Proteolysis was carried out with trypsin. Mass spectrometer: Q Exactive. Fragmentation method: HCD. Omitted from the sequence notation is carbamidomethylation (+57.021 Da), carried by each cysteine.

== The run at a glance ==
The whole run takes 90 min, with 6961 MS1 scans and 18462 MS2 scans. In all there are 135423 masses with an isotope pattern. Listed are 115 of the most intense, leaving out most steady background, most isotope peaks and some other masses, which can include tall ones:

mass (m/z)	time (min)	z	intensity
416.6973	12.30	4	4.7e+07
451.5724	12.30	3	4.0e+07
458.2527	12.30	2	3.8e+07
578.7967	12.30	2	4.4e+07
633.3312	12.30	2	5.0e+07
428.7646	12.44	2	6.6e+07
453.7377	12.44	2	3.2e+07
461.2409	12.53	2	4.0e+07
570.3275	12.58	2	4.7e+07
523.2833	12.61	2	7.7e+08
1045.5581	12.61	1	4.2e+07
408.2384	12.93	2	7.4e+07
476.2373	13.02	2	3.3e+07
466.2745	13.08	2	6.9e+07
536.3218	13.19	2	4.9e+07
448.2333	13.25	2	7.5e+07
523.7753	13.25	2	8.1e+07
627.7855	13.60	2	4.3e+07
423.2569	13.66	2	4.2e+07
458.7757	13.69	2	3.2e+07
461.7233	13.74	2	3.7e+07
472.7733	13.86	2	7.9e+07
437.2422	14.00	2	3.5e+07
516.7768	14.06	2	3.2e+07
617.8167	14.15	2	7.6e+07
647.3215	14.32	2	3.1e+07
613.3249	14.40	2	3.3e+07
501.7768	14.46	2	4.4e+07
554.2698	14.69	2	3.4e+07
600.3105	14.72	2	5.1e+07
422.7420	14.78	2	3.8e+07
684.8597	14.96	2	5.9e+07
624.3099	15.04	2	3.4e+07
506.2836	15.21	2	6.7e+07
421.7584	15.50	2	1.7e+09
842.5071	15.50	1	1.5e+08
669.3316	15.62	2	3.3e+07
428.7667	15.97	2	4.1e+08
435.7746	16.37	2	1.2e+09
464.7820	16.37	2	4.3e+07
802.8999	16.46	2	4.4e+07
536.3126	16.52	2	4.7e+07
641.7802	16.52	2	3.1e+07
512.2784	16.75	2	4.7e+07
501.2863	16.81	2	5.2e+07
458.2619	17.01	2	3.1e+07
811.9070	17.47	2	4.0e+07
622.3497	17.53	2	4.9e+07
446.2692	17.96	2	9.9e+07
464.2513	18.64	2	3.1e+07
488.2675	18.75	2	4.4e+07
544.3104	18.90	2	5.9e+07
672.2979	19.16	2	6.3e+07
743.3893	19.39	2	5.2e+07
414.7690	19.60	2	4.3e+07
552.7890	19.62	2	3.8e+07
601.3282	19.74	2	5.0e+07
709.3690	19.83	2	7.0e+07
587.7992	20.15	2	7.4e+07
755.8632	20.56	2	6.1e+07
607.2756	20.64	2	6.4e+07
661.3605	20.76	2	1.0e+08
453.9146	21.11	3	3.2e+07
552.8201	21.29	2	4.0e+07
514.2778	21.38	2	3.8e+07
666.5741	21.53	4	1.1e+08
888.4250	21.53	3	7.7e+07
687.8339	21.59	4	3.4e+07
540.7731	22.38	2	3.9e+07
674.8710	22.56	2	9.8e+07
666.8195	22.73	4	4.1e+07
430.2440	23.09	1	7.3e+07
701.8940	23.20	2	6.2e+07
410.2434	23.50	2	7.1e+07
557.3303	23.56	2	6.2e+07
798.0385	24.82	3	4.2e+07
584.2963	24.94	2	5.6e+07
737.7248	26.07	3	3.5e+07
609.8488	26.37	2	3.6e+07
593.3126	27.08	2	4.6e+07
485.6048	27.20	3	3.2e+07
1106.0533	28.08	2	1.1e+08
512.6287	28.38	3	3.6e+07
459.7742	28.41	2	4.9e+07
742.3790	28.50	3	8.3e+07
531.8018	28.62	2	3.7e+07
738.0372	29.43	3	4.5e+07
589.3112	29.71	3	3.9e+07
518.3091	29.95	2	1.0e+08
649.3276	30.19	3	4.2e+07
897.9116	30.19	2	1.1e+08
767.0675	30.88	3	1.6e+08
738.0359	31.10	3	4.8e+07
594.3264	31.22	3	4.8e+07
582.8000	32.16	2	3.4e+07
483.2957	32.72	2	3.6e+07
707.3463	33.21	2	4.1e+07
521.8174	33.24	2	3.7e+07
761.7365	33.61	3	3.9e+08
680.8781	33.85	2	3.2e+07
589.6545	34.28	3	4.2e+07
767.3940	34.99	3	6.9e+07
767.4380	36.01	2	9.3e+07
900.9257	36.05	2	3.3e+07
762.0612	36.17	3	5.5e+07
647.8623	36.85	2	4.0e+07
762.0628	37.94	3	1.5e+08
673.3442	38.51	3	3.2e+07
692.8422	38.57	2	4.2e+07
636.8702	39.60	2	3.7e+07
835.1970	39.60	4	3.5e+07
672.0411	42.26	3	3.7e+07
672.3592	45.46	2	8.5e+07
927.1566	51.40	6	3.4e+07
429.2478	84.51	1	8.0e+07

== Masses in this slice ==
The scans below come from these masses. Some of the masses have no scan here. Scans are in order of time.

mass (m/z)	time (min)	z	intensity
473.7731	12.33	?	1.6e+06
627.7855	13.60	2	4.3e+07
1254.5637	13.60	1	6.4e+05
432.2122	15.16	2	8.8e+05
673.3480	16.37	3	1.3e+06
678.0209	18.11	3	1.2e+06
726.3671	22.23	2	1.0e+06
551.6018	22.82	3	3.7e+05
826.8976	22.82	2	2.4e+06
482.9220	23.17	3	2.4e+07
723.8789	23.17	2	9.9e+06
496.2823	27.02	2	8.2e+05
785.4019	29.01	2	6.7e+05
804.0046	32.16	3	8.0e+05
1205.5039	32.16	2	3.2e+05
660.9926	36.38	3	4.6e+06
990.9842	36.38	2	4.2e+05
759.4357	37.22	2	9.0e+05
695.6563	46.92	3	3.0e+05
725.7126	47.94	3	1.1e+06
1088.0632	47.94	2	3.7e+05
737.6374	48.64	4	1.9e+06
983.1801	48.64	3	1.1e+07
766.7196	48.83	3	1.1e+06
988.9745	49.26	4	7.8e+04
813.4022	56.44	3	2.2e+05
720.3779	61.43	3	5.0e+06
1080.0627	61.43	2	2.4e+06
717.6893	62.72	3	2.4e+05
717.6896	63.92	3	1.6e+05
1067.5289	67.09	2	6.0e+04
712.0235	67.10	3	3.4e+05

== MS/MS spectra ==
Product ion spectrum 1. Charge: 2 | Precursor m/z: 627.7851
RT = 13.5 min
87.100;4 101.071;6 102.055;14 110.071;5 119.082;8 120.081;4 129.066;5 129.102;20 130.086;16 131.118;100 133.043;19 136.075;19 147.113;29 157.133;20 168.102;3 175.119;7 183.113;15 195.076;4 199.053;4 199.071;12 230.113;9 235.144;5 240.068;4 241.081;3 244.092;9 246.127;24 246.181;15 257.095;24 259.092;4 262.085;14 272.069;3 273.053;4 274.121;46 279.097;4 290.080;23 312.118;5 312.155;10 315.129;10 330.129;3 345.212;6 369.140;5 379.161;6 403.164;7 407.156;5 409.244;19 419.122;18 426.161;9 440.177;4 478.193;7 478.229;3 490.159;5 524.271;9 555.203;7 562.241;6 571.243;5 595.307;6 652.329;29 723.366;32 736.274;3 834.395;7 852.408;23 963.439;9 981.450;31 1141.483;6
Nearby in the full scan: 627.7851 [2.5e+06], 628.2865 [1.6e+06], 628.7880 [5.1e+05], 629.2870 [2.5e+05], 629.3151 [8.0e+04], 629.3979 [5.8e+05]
Annotation:
ion	m/z
y1	147.11
y2	246.18
y3	409.24
y4	524.27
y5	595.31
y6	652.33
y7	723.37
y8	852.41
y9	981.45
y10	1141.48
y10^2+	571.24
b2	274.12
b3	403.16
y1-18	129.10
y1-17	130.09
y8-18	834.40
y9-18	963.44
y10-18^2+	562.24
a2	246.13
int. AG-28	101.07
int. AG	129.07
int. EE-18	241.08
int. GAD	244.09
int. EE	259.09
int. CE-28	262.09
int. CE-18	272.07
int. DY	279.10
int. CE	290.08
int. EEA-18	312.12
int. AGAD	315.13
int. EEA	330.13
int. GADY	407.16
int. CEE	419.12
int. CEEA	490.16
imm E	102.06
imm C(cam)	133.04
imm Y	136.08
First choice: LCEEAGADYVK
Assignment confidence: 90%

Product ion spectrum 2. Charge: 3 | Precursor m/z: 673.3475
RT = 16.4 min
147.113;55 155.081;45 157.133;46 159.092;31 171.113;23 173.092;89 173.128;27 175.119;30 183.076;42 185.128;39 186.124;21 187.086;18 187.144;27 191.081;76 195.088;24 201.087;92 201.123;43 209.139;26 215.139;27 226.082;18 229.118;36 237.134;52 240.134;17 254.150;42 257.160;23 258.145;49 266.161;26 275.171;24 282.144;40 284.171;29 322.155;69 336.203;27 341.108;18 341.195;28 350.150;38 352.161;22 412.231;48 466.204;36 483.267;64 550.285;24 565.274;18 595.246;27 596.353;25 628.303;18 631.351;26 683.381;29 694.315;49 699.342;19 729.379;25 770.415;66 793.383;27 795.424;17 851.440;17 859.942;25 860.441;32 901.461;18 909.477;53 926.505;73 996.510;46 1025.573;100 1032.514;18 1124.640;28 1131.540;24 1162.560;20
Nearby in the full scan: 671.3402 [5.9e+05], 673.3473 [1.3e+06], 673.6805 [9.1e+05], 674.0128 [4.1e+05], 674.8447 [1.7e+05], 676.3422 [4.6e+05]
Annotation:
ion	m/z
y1	147.11
y2	284.17
y3	341.20
y4	412.23
y5	483.27
y6	596.35
y7	683.38
y8	770.42
y10	926.51
y11	1025.57
y12	1124.64
y13^2+	631.35
y16^2+	795.42
y17^2+	859.94
y18^2+	909.48
b2	201.09
y2-18	266.16
b2-18	183.08
b3-18	282.14
b11-18	1131.54
a2	173.09
int. LA-28	157.13
int. AV	171.11
int. SL-28	173.13
int. LA	185.13
int. GH	195.09
int. SL	201.12
int. VH-28	209.14
int. VE	229.12
int. VH	237.13
int. VHV	336.20
int. DVH	352.16
int. NDVH	466.20
y17^2+ M+1	860.44
First choice: EAVENDVHVVGVSSLAAGHK
Assignment confidence: 99%

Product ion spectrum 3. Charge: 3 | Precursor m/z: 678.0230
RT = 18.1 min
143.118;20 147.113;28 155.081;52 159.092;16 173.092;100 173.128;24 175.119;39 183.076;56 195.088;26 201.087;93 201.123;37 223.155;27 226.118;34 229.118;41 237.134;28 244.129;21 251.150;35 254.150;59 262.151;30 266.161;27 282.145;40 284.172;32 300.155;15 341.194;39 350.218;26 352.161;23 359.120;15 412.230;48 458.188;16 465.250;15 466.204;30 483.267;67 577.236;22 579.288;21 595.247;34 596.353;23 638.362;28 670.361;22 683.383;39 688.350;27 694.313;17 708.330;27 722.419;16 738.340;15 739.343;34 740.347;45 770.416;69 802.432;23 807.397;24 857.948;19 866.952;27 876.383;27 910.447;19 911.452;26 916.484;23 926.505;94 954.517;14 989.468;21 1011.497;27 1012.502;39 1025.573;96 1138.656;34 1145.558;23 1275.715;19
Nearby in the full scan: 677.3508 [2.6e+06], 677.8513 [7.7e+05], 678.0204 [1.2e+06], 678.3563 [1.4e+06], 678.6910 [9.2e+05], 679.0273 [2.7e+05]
Annotation: no ion series assigned
First choice: no peptide assigned

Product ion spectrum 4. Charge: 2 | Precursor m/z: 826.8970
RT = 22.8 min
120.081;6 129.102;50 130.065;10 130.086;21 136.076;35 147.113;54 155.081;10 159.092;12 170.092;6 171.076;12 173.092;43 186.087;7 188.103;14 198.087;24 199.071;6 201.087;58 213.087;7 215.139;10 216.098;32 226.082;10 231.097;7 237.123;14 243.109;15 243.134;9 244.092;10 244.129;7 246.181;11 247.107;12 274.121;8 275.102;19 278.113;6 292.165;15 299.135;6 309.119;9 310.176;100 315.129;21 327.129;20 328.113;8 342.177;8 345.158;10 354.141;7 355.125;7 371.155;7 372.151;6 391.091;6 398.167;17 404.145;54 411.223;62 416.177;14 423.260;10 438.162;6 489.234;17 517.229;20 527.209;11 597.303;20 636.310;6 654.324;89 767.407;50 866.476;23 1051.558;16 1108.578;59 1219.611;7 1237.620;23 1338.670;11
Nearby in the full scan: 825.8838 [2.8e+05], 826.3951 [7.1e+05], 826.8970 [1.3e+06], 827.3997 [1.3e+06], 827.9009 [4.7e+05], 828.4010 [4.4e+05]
Annotation:
ion	m/z
y1	147.11
y2	310.18
y3	411.22
y4	597.30
y5	654.32
y6	767.41
y7	866.48
y9	1051.56
y10	1108.58
y11	1237.62
y12	1338.67
b2	201.09
b3	315.13
b4	416.18
y1-18	129.10
y1-17	130.09
y2-18	292.17
y5-18	636.31
y11-18	1219.61
b4-18	398.17
b5-18	527.21
a2	173.09
int. GQ	186.09
int. NT-28	188.10
int. NT-18	198.09
int. TE-18	213.09
int. NT	216.10
int. EN-18	226.08
int. TE	231.10
int. GGQ	243.11
int. EN	244.09
int. GGQV	342.18
int. GWT	345.16
int. EGGQ	372.15
imm Y	136.08
imm W	159.09
First choice: AENTEGGQVIGWTYK
Assignment confidence: 99%

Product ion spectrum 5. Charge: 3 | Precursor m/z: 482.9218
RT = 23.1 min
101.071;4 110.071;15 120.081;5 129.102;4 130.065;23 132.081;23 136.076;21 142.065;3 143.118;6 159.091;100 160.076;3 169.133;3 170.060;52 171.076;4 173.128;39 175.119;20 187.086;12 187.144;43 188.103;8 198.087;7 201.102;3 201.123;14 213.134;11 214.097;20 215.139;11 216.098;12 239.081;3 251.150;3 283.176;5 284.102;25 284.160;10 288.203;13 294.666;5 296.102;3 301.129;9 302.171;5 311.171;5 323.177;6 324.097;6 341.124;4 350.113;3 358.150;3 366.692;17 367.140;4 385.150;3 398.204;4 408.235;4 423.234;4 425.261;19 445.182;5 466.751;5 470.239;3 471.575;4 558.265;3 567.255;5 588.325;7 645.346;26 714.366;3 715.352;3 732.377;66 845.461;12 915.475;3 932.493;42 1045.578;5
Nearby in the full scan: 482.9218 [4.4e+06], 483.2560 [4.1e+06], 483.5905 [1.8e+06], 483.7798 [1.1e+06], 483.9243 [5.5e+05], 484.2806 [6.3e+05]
Annotation:
ion	m/z
y1	175.12
y2	288.20
y3	425.26
y3^2+	213.13
y4	588.33
y4^2+	294.67
y5	645.35
y5^2+	323.18
y6	732.38
y6^2+	366.69
y7	845.46
y7^2+	423.23
y8	932.49
y8^2+	466.75
y9	1045.58
b2	301.13
y3-17	408.24
y6-18	714.37
y6-17	715.35
y8-17	915.48
b2-17	284.10
b3-17	385.15
int. IS-28	173.13
int. TI-28	187.14
int. NT-28	188.10
int. NT-18	198.09
int. IS	201.12
int. TI	215.14
int. NT	216.10
int. HI	251.15
int. TIS-18	284.16
int. TIS	302.17
int. GYH	358.15
int. SGYH	445.18
imm H	110.07
imm Y	136.08
imm W	159.09
First choice: WNTISISGYHIR
Assignment confidence: 99%

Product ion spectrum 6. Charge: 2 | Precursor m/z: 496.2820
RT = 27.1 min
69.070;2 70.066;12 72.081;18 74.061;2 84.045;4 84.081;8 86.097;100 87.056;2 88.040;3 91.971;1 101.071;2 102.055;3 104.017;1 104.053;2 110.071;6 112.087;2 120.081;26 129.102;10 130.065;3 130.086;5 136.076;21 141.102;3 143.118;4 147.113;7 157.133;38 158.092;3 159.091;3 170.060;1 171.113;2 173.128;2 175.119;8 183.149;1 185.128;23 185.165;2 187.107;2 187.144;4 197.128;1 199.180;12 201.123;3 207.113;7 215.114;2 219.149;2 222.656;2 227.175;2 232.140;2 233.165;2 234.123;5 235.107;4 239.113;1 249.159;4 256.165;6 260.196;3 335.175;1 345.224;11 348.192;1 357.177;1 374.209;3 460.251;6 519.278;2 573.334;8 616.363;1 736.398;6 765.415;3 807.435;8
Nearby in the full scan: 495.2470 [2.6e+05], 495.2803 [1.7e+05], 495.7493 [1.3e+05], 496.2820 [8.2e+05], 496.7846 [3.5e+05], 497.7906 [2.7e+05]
Annotation:
ion	m/z
y1	175.12
y2	232.14
y3	345.22
y4	460.25
y5	573.33
y6	736.40
y7	807.44
b2	185.13
b3	256.17
y1-17	158.09
y2-17	215.11
a2	157.13
int. LG-28	143.12
int. LG	171.11
int. AY-28	207.11
int. AY	235.11
int. LAY	348.19
imm L/I	86.10
imm D	88.04
imm R-17	112.09
imm Y	136.08
First choice: ALAYLDLGR
Assignment confidence: 99%

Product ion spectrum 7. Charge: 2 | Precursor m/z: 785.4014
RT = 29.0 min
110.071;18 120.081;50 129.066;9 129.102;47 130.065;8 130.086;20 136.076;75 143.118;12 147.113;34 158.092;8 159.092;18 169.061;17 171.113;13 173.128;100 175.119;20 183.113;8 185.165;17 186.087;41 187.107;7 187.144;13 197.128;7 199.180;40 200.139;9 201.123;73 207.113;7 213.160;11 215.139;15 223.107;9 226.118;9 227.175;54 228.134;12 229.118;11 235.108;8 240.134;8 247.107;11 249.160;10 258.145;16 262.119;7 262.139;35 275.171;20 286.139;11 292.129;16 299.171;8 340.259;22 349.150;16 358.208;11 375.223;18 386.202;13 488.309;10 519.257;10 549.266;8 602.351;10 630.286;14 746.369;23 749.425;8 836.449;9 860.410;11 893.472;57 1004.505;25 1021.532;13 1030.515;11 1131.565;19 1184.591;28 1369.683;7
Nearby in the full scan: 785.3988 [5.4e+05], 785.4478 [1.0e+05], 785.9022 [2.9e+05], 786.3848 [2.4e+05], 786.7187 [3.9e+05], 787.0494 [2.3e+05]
Annotation:
ion	m/z
y1	147.11
y2	262.14
y3	375.22
y4	488.31
y5	602.35
y6	749.43
y7	836.45
y8	893.47
y9	1021.53
y10	1184.59
y12	1369.68
b2	201.12
b3	258.15
b4	386.20
b5	549.27
y1-18	129.10
y1-17	130.09
y9-17	1004.51
b2-18	183.11
b3-18	240.13
a2	173.13
a4	358.21
int. LG-28	143.12
int. GQ-28	158.09
int. LG	171.11
int. GQ	186.09
int. NL-28	200.14
int. SF-28	207.11
int. NL	228.13
int. ID	229.12
int. SF	235.11
int. FN	262.12
int. QY	292.13
int. LGQ	299.17
int. GQY	349.15
imm F	120.08
imm Y	136.08
First choice: SLGQYQGSFNLIDK
Assignment confidence: 99%
Likely interfering peptide: LILVTGINPTSAGEGK, charge 2, m/z 785.45; its peaks: b2 227.18, b3 340.26, y8 746.37, y9 860.41, y11 1030.52, y12 1131.57

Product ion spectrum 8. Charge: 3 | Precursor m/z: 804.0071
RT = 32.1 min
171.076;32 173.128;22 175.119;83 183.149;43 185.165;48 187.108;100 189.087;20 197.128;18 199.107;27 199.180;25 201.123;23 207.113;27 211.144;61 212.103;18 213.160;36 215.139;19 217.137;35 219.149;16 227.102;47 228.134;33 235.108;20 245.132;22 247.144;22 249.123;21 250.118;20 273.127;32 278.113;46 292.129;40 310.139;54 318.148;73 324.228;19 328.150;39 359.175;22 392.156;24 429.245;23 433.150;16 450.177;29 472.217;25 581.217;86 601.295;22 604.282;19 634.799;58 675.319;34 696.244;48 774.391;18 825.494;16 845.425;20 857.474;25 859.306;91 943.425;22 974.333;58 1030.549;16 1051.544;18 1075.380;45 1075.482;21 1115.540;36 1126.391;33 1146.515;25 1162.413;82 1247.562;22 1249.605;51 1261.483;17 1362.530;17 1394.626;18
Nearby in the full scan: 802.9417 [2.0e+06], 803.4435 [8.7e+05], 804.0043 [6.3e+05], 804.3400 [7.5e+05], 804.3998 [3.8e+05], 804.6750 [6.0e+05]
Annotation:
ion	m/z
y1	175.12
y3	450.18
y4	581.22
y5	696.24
y6	859.31
y7	974.33
y8	1075.38
y9	1162.41
y10	1261.48
y11	1362.53
b2	187.11
b3	318.15
y3-17	433.15
int. PET-18	310.14
int. PET	328.15
int. MIN	359.18
int. NYN	392.16
First choice: SVMINYNPETVSTDYDMCDR
Assignment confidence: 99%

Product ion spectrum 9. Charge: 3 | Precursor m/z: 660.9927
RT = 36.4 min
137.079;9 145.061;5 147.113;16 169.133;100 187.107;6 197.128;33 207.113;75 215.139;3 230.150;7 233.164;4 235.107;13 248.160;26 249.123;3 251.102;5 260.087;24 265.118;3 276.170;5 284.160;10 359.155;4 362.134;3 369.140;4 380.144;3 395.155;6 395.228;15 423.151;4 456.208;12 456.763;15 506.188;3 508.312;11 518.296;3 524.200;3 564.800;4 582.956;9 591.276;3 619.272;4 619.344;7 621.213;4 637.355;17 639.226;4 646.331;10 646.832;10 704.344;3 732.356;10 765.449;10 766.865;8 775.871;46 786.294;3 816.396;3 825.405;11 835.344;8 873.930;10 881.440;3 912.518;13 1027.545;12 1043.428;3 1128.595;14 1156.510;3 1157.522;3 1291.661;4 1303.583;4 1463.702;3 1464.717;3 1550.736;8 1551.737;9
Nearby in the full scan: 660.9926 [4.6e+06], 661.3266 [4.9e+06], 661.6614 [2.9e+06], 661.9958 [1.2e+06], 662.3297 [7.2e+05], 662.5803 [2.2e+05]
Annotation:
ion	m/z
y1	147.11
y2	248.16
y3	395.23
y4	508.31
y5	637.36
y6	765.45
y7	912.52
y7^2+	456.76
y8	1027.55
y9	1128.60
y9^2+	564.80
y10	1291.66
y10^2+	646.33
y12	1463.70
y12^2+	732.36
y13	1550.74
y13^2+	775.87
y14^2+	825.41
y15^2+	873.93
y15^3+	582.96
b2	235.11
y2-18	230.15
y5-18	619.34
y13-18^2+	766.87
y14-18^2+	816.40
a2	207.11
int. SG	145.06
int. PV-28	169.13
int. VS	187.11
int. PV	197.13
int. FT	249.12
int. SGD	260.09
int. YT	265.12
int. FK	276.17
int. PVS	284.16
int. VSGD	359.16
int. DYT-18	362.13
int. DYT	380.14
int. SGDY	423.15
int. PVSGD	456.21
int. FKEL	518.30
int. PVSGDY	619.27
y10^2+ M+1	646.83
y12 M+1	1464.72
y13 M+1	1551.74
First choice: AYPVSGDYTDFKELFTK
Assignment confidence: 99%

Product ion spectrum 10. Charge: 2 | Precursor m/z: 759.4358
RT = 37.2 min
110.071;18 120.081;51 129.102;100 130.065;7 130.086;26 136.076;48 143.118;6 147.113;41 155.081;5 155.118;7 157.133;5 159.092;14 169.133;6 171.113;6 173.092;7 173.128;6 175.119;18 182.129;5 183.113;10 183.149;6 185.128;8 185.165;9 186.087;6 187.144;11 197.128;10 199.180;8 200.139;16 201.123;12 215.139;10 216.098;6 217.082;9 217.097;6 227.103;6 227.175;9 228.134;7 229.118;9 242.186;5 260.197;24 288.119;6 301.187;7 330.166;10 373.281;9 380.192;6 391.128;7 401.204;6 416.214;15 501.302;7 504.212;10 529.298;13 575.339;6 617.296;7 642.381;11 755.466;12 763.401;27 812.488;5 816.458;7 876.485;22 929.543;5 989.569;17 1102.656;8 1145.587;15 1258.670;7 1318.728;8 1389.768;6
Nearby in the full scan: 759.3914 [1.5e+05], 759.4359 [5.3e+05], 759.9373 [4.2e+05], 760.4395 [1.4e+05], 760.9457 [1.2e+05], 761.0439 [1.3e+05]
Annotation: no ion series assigned
First choice: not identified

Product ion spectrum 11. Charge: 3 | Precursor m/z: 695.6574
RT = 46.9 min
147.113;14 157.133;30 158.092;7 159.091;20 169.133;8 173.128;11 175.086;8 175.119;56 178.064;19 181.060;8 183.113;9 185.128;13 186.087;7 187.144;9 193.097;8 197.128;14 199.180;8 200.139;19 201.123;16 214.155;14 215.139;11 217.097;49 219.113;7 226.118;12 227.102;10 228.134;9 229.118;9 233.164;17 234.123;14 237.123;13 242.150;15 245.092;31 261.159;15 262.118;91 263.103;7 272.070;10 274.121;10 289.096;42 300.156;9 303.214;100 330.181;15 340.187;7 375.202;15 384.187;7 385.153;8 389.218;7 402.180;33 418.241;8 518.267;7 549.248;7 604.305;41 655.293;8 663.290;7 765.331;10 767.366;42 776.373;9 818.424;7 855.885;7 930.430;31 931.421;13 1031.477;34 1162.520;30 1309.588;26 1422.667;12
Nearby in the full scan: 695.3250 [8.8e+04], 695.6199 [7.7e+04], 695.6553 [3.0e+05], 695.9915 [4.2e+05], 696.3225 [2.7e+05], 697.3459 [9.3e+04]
Annotation:
ion	m/z
y1	175.12
y2	303.21
y3	418.24
y5	604.31
y6	767.37
y6^2+	384.19
y7	930.43
y8	1031.48
y9	1162.52
y10	1309.59
y10^2+	655.29
y11	1422.67
y13^2+	855.89
b2	262.12
b3	375.20
b5	663.29
b6	776.37
y1-17	158.09
b2-17	245.09
a2	234.12
int. NI-28	200.14
int. QL-28	214.16
int. NI	228.13
int. LF-28	233.16
int. QL	242.15
int. LF	261.16
int. IC	274.12
int. CQ	289.10
int. QLF	389.22
int. ICQ	402.18
int. CQLF	549.25
First choice: FNICQLFMTYYGEDKR
Assignment confidence: 99%

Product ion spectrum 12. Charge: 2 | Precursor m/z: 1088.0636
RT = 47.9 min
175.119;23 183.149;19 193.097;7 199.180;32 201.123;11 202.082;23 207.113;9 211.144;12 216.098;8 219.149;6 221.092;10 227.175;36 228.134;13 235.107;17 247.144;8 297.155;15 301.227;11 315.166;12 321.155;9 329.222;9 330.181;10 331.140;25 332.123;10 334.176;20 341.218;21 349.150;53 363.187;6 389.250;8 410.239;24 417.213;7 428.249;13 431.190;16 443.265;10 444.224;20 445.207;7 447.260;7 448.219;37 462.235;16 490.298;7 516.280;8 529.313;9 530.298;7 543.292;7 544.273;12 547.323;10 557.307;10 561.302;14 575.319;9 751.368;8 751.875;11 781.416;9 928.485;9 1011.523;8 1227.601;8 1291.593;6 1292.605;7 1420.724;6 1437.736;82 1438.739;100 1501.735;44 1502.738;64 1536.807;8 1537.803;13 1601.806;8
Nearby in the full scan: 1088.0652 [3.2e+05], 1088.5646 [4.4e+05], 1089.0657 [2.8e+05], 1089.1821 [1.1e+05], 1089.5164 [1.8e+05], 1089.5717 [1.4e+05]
Annotation:
ion	m/z
y1	175.12
y3	389.25
y4	490.30
y7	781.42
y8	928.49
y11	1291.59
y13	1501.74
y13^2+	751.37
b2	227.18
b3	341.22
b4	428.25
b5	575.32
y9-64	1011.52
y11-64	1227.60
y13-64	1437.74
y14-64	1536.81
b4-18	410.24
b5-18	557.31
a2	199.18
a5	547.32
int. INS-18	297.16
int. INS	315.17
int. NSF-18	331.14
int. SFV	334.18
int. NSF	349.15
int. NSFV	448.22
int. INSF	462.24
y13^2+ M+1	751.88
y11 M+1	1292.61
y13-64 M+1	1438.74
y13 M+1	1502.74
y14-64 M+1	1537.80
First choice: IINSFVPLSEM[Oxidation]FGYATTLR
Assignment confidence: 99%

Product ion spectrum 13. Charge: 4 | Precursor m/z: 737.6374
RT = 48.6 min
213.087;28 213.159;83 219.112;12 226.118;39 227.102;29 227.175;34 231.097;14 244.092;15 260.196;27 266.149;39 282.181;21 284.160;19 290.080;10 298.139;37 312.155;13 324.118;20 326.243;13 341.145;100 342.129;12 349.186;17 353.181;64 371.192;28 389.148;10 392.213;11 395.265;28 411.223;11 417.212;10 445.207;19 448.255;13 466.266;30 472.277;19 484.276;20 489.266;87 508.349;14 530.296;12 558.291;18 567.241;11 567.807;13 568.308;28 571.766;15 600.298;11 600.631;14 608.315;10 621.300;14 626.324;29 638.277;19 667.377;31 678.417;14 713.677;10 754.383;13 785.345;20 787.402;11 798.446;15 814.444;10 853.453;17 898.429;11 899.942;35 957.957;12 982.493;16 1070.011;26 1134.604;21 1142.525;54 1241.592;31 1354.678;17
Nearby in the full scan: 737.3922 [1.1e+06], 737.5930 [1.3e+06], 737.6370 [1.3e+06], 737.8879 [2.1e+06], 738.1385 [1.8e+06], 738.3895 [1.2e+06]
Annotation:
ion	m/z
y4	392.21
y5	489.27
y6	626.32
y7	754.38
y8	853.45
y9	982.49
y10	1142.53
y10^2+	571.77
y11	1241.59
y11^2+	621.30
y12	1354.68
y16^2+	899.94
y16^3+	600.30
y19^2+	1070.01
y19^3+	713.68
b2	213.16
b3	326.24
y6-18	608.32
b7-18	678.42
int. PSV-18	266.15
int. PSV	284.16
int. PEA	298.14
int. DPE-18	324.12
int. PQD	341.15
int. DPE	342.13
int. PSVS	371.19
int. VCE	389.15
int. PEAF	445.21
int. PSVSI	484.28
int. PEAFL	558.29
int. PQDPE	567.24
int. PQDPEA	638.28
y16^3+ M+1	600.63
First choice: VLLPSVSIPQDPEAFLVCEVQHPSGTK
Assignment confidence: 99%

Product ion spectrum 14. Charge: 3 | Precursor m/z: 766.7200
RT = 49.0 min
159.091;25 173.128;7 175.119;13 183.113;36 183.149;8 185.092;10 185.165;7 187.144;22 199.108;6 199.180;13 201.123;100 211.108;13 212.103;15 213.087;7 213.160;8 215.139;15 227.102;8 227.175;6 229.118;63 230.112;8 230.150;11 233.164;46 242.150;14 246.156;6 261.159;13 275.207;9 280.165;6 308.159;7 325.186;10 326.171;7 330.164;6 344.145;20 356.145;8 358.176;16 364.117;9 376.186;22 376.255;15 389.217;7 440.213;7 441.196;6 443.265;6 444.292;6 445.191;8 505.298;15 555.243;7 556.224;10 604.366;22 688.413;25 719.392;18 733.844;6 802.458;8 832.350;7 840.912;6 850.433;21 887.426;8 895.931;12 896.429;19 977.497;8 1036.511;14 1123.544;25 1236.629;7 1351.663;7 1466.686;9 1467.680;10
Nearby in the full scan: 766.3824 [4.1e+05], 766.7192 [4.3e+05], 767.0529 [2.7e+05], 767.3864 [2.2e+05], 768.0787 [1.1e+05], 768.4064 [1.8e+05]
Annotation:
ion	m/z
y2	275.21
y3	376.26
y4	505.30
y5	604.37
y6	719.39
y7	850.43
y8	1036.51
y9	1123.54
y10	1236.63
y11	1351.66
y12	1466.69
y12^2+	733.84
y14^2+	840.91
b2	229.12
b3	376.19
y15-18^2+	895.93
y15-17^2+	896.43
b2-18	211.11
b3-18	358.18
a2	201.12
int. TL-28	187.14
int. QT-18	212.10
int. TL	215.14
int. QT	230.11
int. TK	230.15
int. FI-28	233.16
int. IQ	242.15
int. FI	261.16
int. TLD	330.16
int. LDD	344.15
int. FIQ	389.22
int. TLDD	445.19
imm W	159.09
y12 M+1	1467.68
First choice: EVFIQTLDDLSWMDVETKK via the M+1 peak
Assignment confidence: 98%

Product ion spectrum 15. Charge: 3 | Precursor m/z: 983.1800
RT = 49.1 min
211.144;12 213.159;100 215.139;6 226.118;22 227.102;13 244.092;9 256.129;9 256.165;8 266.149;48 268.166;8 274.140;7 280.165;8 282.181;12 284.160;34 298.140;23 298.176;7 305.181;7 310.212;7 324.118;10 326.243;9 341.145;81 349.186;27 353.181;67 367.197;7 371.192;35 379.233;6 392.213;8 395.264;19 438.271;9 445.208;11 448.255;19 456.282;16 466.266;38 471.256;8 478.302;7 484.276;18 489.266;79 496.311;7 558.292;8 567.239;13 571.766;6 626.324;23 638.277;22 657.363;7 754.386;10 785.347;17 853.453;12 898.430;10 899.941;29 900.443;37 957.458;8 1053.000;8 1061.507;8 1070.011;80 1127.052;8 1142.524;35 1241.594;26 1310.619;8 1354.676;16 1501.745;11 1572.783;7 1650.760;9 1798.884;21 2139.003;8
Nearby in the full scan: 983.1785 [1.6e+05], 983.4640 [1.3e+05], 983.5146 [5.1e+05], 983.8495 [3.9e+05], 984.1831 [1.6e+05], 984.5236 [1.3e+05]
Same neutral mass as scan 13, at another charge. Shared peaks include scan 13's y7, y8, y10, y10^2+, y11, y12, y16^2+ and y19^2+.
Annotation:
ion	m/z
y3	305.18
y4	392.21
y5	489.27
y6	626.32
y7	754.39
y8	853.45
y10	1142.52
y10^2+	571.77
y11	1241.59
y12	1354.68
y13	1501.75
y14	1572.78
y16	1798.88
y16^2+	899.94
y17^2+	957.46
y19	2139.00
y19^2+	1070.01
b2	213.16
b3	326.24
y5-18	471.26
y19-17^2+	1061.51
int. LP	211.14
int. PQ	226.12
int. PE	227.10
int. QD	244.09
int. SVS-18	256.13
int. PSV-18	266.15
int. SVS	274.14
int. LPS-18	280.17
int. PSV	284.16
int. PEA	298.14
int. LPS	298.18
int. PQD	341.15
int. PSVS	371.19
int. PEAF	445.21
int. PSVSI	484.28
int. PEAFL	558.29
int. PQDPE	567.24
int. PQDPEA	638.28
int. PEAFLV	657.36
y16^2+ M+1	900.44
First choice: VLLPSVSIPQDPEAFLVCEVQHPSGTK
Assignment confidence: 99%

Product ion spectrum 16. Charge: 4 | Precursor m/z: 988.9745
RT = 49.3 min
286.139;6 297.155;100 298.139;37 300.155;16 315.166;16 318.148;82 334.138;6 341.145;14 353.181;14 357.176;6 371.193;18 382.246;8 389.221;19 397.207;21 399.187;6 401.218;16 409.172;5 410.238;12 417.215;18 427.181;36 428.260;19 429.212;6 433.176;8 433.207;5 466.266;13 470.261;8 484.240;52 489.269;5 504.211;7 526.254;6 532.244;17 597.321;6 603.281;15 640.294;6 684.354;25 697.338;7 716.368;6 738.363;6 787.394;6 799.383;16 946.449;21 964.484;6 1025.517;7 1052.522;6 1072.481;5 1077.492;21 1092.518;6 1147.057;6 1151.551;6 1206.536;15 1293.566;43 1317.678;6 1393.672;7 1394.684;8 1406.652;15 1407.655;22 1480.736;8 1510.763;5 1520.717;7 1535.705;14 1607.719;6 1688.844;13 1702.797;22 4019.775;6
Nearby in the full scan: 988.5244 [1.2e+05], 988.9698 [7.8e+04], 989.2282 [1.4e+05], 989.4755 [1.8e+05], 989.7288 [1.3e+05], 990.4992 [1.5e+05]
Annotation:
ion	m/z
y3	397.21
y4	484.24
y5	597.32
y6	684.35
y7	799.38
y8	946.45
y9	1077.49
y10	1206.54
y11	1293.57
y12	1406.65
y15	1702.80
b3	318.15
b4	417.22
b5	532.24
b6	603.28
b7	716.37
b8	787.39
b15	1510.76
a4	389.22
int. AVD	286.14
int. PAQ	297.16
int. PAE	298.14
int. DAL	300.16
int. VNT	315.17
int. AVDA	357.18
int. DALA	371.19
int. TPAE	399.19
int. PAQI	410.24
int. PAEE	427.18
int. M[Oxidation]AVD	433.18
int. PAEEV	526.25
int. PAEEVN	640.29
y12 M+1	1407.66
First choice: VM[Oxidation]AVDALASSHPLTTPAEEVNTPAQISEMFDSISYSK
Assignment confidence: 99%

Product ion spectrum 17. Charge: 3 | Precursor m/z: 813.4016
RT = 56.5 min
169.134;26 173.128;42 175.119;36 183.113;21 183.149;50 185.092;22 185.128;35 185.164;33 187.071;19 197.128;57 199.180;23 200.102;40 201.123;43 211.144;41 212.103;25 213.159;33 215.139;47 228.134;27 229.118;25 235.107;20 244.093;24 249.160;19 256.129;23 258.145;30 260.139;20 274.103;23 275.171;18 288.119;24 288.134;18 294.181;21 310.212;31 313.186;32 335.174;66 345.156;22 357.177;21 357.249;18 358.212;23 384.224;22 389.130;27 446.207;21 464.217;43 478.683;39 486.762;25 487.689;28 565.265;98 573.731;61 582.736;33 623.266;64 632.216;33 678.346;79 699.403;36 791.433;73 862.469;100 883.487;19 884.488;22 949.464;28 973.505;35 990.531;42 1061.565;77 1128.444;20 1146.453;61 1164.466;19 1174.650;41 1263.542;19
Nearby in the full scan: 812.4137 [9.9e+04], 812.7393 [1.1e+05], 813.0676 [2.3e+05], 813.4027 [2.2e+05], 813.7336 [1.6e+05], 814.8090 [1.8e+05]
Annotation:
ion	m/z
y2	275.17
y6	699.40
b2	288.13
b3	345.16
y2-17	258.15
a2	260.14
First choice: TWGVPIPIFYCEDGTPVIDQK via the M+3 peak
Assignment confidence: 70%

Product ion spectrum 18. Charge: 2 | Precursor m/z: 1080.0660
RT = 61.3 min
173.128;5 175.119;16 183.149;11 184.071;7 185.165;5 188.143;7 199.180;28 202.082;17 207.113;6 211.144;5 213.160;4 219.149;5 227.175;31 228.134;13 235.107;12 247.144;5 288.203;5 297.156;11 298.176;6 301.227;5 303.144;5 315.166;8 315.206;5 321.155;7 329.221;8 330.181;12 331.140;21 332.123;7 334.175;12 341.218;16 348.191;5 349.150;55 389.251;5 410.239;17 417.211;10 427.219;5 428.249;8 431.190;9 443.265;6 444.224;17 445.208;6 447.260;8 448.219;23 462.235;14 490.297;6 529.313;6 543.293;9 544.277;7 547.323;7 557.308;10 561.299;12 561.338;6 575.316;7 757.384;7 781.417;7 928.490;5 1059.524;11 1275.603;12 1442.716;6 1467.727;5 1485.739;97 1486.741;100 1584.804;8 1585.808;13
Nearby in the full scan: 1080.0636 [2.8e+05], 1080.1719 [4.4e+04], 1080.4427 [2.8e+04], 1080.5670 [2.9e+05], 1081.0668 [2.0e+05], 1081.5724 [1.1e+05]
Against scan 12, this peptide measures about 16.00 Da lighter. The peaks in common include scan 12's b3, b4, b5, y1, y3, y4, y7 and y8. Shifted by that mass: that scan's y11 to 1275.60, y13 to 1485.74.
Annotation:
ion	m/z
y1	175.12
y2	288.20
y3	389.25
y4	490.30
y5	561.34
y7	781.42
y8	928.49
y9	1059.52
y11	1275.60
y13	1485.74
y14	1584.80
b2	227.18
b3	341.22
b4	428.25
b5	575.32
y13-18	1467.73
b4-18	410.24
b5-18	557.31
a2	199.18
a5	547.32
int. INS-18	297.16
int. PLS	298.18
int. INS	315.17
int. NSF-18	331.14
int. SFV	334.18
int. NSF	349.15
int. PLSE	427.22
int. NSFV	448.22
int. INSF	462.24
y13 M+1	1486.74
y14 M+1	1585.81
First choice: IINSFVPLSEMFGYATTLR
Assignment confidence: 99%

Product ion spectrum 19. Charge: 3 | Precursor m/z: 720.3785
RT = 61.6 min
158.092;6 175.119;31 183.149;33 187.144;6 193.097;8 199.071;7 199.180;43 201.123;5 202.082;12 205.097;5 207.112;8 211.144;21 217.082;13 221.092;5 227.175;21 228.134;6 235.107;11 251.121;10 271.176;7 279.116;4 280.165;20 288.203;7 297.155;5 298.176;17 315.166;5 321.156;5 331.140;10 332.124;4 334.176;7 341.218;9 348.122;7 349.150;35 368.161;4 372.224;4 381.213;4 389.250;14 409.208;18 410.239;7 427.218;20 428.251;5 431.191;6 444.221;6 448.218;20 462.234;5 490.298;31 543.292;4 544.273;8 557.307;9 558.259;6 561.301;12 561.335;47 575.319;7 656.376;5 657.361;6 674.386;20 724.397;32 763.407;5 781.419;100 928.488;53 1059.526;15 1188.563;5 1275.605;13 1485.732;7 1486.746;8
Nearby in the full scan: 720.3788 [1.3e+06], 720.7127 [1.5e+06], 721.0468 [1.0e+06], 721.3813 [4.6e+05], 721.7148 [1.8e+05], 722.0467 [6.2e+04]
Same neutral mass as scan 18, at another charge and at about the same time. Shared peaks include that scan's y3, y4, y5, y7, y8, y9, y11 and y13.
Annotation:
ion	m/z
y1	175.12
y2	288.20
y3	389.25
y4	490.30
y5	561.34
y6	724.40
y7	781.42
y8	928.49
y9	1059.53
y10	1188.56
y11	1275.61
y13	1485.73
b2	227.18
b3	341.22
b4	428.25
b5	575.32
b6	674.39
y1-17	158.09
y2-17	271.18
y3-17	372.22
y7-18	763.41
b4-18	410.24
b5-18	557.31
b6-18	656.38
b6-17	657.36
a2	199.18
int. PL-28	183.15
int. GY-28	193.10
int. SE-18	199.07
int. LS	201.12
int. NS	202.08
int. FG	205.10
int. SF-28	207.11
int. PL	211.14
int. SE	217.08
int. GY	221.09
int. IN	228.13
int. SF	235.11
int. MF-28	251.12
int. MF	279.12
int. PLS-18	280.17
int. INS-18	297.16
int. PLS	298.18
int. INS	315.17
int. NSF-18	331.14
int. SFV	334.18
int. SEM	348.12
int. NSF	349.15
int. FGY	368.16
int. PLSE	427.22
int. NSFV	448.22
int. INSF	462.23
int. PLSEM	558.26
y13 M+1	1486.75
First choice: IINSFVPLSEMFGYATTLR
Assignment confidence: 99%

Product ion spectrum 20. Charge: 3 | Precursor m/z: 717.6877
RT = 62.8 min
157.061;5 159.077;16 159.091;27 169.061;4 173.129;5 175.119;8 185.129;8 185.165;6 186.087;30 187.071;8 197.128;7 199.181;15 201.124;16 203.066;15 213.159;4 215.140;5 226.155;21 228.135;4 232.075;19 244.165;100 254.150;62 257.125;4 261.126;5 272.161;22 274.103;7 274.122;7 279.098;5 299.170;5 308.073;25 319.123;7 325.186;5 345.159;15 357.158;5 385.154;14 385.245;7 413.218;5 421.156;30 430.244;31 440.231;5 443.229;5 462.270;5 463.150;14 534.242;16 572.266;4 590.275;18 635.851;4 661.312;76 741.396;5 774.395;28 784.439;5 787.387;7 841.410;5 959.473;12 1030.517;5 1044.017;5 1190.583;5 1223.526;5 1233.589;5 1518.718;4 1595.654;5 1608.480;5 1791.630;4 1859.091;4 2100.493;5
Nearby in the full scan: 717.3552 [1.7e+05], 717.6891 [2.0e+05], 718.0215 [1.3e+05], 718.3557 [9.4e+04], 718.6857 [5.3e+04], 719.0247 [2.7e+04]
Annotation:
ion	m/z
y2	244.17
y3	430.24
y4	590.28
y5	661.31
y6	774.40
y8	959.47
y9	1030.52
b2	159.08
b3	272.16
b4	385.25
y2-18	226.16
y3-17	413.22
y4-18	572.27
b3-18	254.15
b7-64	741.40
b7-18	787.39
int. LS-28	173.13
int. IA	185.13
int. GQ	186.09
int. DA	187.07
int. TI-18	197.13
int. LS	201.12
int. SD	203.07
int. TI	215.14
int. AC	232.08
int. AGQ	257.13
int. M[Oxidation]L	261.13
int. SDA	274.10
int. IC	274.12
int. GQI	299.17
int. CM[Oxidation]	308.07
int. IAC	345.16
int. ICM[Oxidation]	421.16
int. IICM[Oxidation]	534.24
imm W	159.09
First choice: GTIICM[Oxidation]LLSDAGQIACWPK via the M+1 peak
Assignment confidence: 99%

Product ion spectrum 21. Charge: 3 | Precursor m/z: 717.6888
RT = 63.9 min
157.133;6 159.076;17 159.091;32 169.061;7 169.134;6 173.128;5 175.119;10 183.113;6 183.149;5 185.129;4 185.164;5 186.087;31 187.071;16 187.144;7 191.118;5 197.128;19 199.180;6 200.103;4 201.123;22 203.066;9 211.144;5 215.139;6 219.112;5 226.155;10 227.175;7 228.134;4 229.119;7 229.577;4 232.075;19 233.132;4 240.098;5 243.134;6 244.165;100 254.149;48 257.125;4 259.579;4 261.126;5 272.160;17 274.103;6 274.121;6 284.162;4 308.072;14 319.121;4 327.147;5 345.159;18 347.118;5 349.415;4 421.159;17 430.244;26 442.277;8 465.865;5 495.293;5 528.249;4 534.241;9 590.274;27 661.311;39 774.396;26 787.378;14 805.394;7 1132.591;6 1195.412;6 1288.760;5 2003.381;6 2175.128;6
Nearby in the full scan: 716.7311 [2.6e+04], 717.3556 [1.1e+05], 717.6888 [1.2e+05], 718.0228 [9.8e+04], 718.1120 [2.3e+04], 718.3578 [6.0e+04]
Annotation:
ion	m/z
y2	244.17
y3	430.24
y4	590.27
y5	661.31
y6	774.40
b2	159.08
b3	272.16
b7	805.39
y2-18	226.16
b3-18	254.15
b7-18	787.38
int. IA-28	157.13
int. LS-28	173.13
int. LS-18	183.11
int. IA	185.13
int. GQ	186.09
int. DA	187.07
int. TI-28	187.14
int. TI-18	197.13
int. II-28	199.18
int. LS	201.12
int. SD	203.07
int. TI	215.14
int. II	227.18
int. AC	232.08
int. M[Oxidation]L-28	233.13
int. AGQ	257.13
int. M[Oxidation]L	261.13
int. SDA	274.10
int. IC	274.12
int. CM[Oxidation]	308.07
int. CW-28	319.12
int. IAC	345.16
int. CW	347.12
int. ICM[Oxidation]	421.16
int. IICM[Oxidation]	534.24
imm W	159.09
First choice: GTIICM[Oxidation]LLSDAGQIACWPK via the M+1 peak
Assignment confidence: 90%

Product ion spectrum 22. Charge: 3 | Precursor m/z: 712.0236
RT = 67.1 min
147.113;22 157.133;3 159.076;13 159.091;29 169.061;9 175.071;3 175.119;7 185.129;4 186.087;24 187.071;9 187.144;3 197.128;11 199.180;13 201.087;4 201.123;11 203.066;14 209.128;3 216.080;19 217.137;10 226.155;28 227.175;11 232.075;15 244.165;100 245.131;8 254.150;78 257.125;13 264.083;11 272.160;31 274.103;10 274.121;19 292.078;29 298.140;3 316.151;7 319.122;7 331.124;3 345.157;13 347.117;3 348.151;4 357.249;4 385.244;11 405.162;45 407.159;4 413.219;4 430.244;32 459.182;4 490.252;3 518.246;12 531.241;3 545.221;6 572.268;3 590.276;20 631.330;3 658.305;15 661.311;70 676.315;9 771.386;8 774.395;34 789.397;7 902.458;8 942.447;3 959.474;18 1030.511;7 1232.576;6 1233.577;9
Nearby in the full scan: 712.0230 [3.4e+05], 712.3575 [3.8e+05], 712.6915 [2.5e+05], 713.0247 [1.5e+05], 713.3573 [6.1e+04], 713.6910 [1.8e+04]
Annotation:
ion	m/z
y1	147.11
y2	244.17
y3	430.24
y4	590.28
y5	661.31
y6	774.40
y7	902.46
y8	959.47
y9	1030.51
y11	1232.58
b2	159.08
b3	272.16
b4	385.24
b6	676.32
b7	789.40
y2-18	226.16
y3-17	413.22
y4-18	572.27
y8-17	942.45
b3-18	254.15
b6-18	658.31
b7-18	771.39
a4	357.25
int. IA-28	157.13
int. SD-28	175.07
int. IA	185.13
int. GQ	186.09
int. DA	187.07
int. II-28	199.18
int. LS	201.12
int. SD	203.07
int. ML-28	217.14
int. II	227.18
int. AC	232.08
int. ML	245.13
int. AGQ	257.13
int. CM-28	264.08
int. SDA	274.10
int. IC	274.12
int. CM	292.08
int. LSD-18	298.14
int. LSD	316.15
int. CW-28	319.12
int. SDAG	331.12
int. IAC	345.16
int. CW	347.12
int. ICM	405.16
int. IICM	518.25
int. IACW	531.24
imm W	159.09
y11 M+1	1233.58
First choice: GTIICMLLSDAGQIACWPK
Assignment confidence: 99%

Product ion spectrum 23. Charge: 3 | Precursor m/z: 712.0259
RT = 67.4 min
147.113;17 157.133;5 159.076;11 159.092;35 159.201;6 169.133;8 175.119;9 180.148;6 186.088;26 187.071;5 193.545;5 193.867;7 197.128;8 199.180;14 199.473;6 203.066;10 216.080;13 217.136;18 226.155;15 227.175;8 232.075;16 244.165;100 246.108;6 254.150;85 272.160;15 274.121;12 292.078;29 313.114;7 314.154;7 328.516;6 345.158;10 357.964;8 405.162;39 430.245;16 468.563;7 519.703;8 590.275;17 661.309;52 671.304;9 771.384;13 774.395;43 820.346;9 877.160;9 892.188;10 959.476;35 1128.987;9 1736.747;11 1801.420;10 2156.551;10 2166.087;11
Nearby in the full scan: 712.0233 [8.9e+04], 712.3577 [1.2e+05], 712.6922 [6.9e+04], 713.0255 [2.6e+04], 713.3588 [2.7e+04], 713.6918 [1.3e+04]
Same precursor as scan 22 and at about the same time. The peaks in common include scan 22's b3, y1, y2, y3, y4, y5, y6 and y8.
Annotation:
ion	m/z
y1	147.11
y2	244.17
y3	430.25
y4	590.28
y5	661.31
y6	774.40
y8	959.48
b2	159.08
b3	272.16
y2-18	226.16
b3-18	254.15
b7-18	771.38
int. GQ	186.09
int. DA	187.07
int. II-28	199.18
int. SD	203.07
int. II	227.18
int. AC	232.08
int. IC	274.12
int. CM	292.08
int. IAC	345.16
int. ICM	405.16
imm W	159.09
First choice: GTIICMLLSDAGQIACWPK
Assignment confidence: 99%

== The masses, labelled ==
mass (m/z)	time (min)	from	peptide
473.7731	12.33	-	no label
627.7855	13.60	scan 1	LCEEAGADYVK
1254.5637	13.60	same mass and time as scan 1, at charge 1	LCEEAGADYVK
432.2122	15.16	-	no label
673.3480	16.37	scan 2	EAVENDVHVVGVSSLAAGHK
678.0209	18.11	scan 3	no label
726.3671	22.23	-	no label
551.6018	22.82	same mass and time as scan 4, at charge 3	AENTEGGQVIGWTYK
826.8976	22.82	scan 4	AENTEGGQVIGWTYK
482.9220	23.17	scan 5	WNTISISGYHIR
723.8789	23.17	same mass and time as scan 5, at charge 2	WNTISISGYHIR
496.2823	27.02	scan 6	ALAYLDLGR
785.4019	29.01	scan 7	SLGQYQGSFNLIDK
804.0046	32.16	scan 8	SVMINYNPETVSTDYDMCDR
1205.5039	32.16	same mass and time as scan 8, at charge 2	SVMINYNPETVSTDYDMCDR
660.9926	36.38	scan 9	AYPVSGDYTDFKELFTK
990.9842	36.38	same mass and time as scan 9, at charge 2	AYPVSGDYTDFKELFTK
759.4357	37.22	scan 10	no label
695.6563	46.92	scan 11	FNICQLFMTYYGEDKR
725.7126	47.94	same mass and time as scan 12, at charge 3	IINSFVPLSEM[Oxidation]FGYATTLR
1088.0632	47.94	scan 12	IINSFVPLSEM[Oxidation]FGYATTLR
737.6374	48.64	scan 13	VLLPSVSIPQDPEAFLVCEVQHPSGTK
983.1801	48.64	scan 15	VLLPSVSIPQDPEAFLVCEVQHPSGTK
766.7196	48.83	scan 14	EVFIQTLDDLSWMDVETKK via the M+1 peak
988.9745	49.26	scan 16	VM[Oxidation]AVDALASSHPLTTPAEEVNTPAQISEMFDSISYSK
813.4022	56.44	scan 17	TWGVPIPIFYCEDGTPVIDQK via the M+3 peak (uncertain)
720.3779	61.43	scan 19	IINSFVPLSEMFGYATTLR
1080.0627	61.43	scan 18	IINSFVPLSEMFGYATTLR
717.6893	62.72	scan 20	GTIICM[Oxidation]LLSDAGQIACWPK via the M+1 peak
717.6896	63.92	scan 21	GTIICM[Oxidation]LLSDAGQIACWPK via the M+1 peak
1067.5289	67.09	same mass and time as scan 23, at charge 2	GTIICMLLSDAGQIACWPK
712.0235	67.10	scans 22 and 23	GTIICMLLSDAGQIACWPK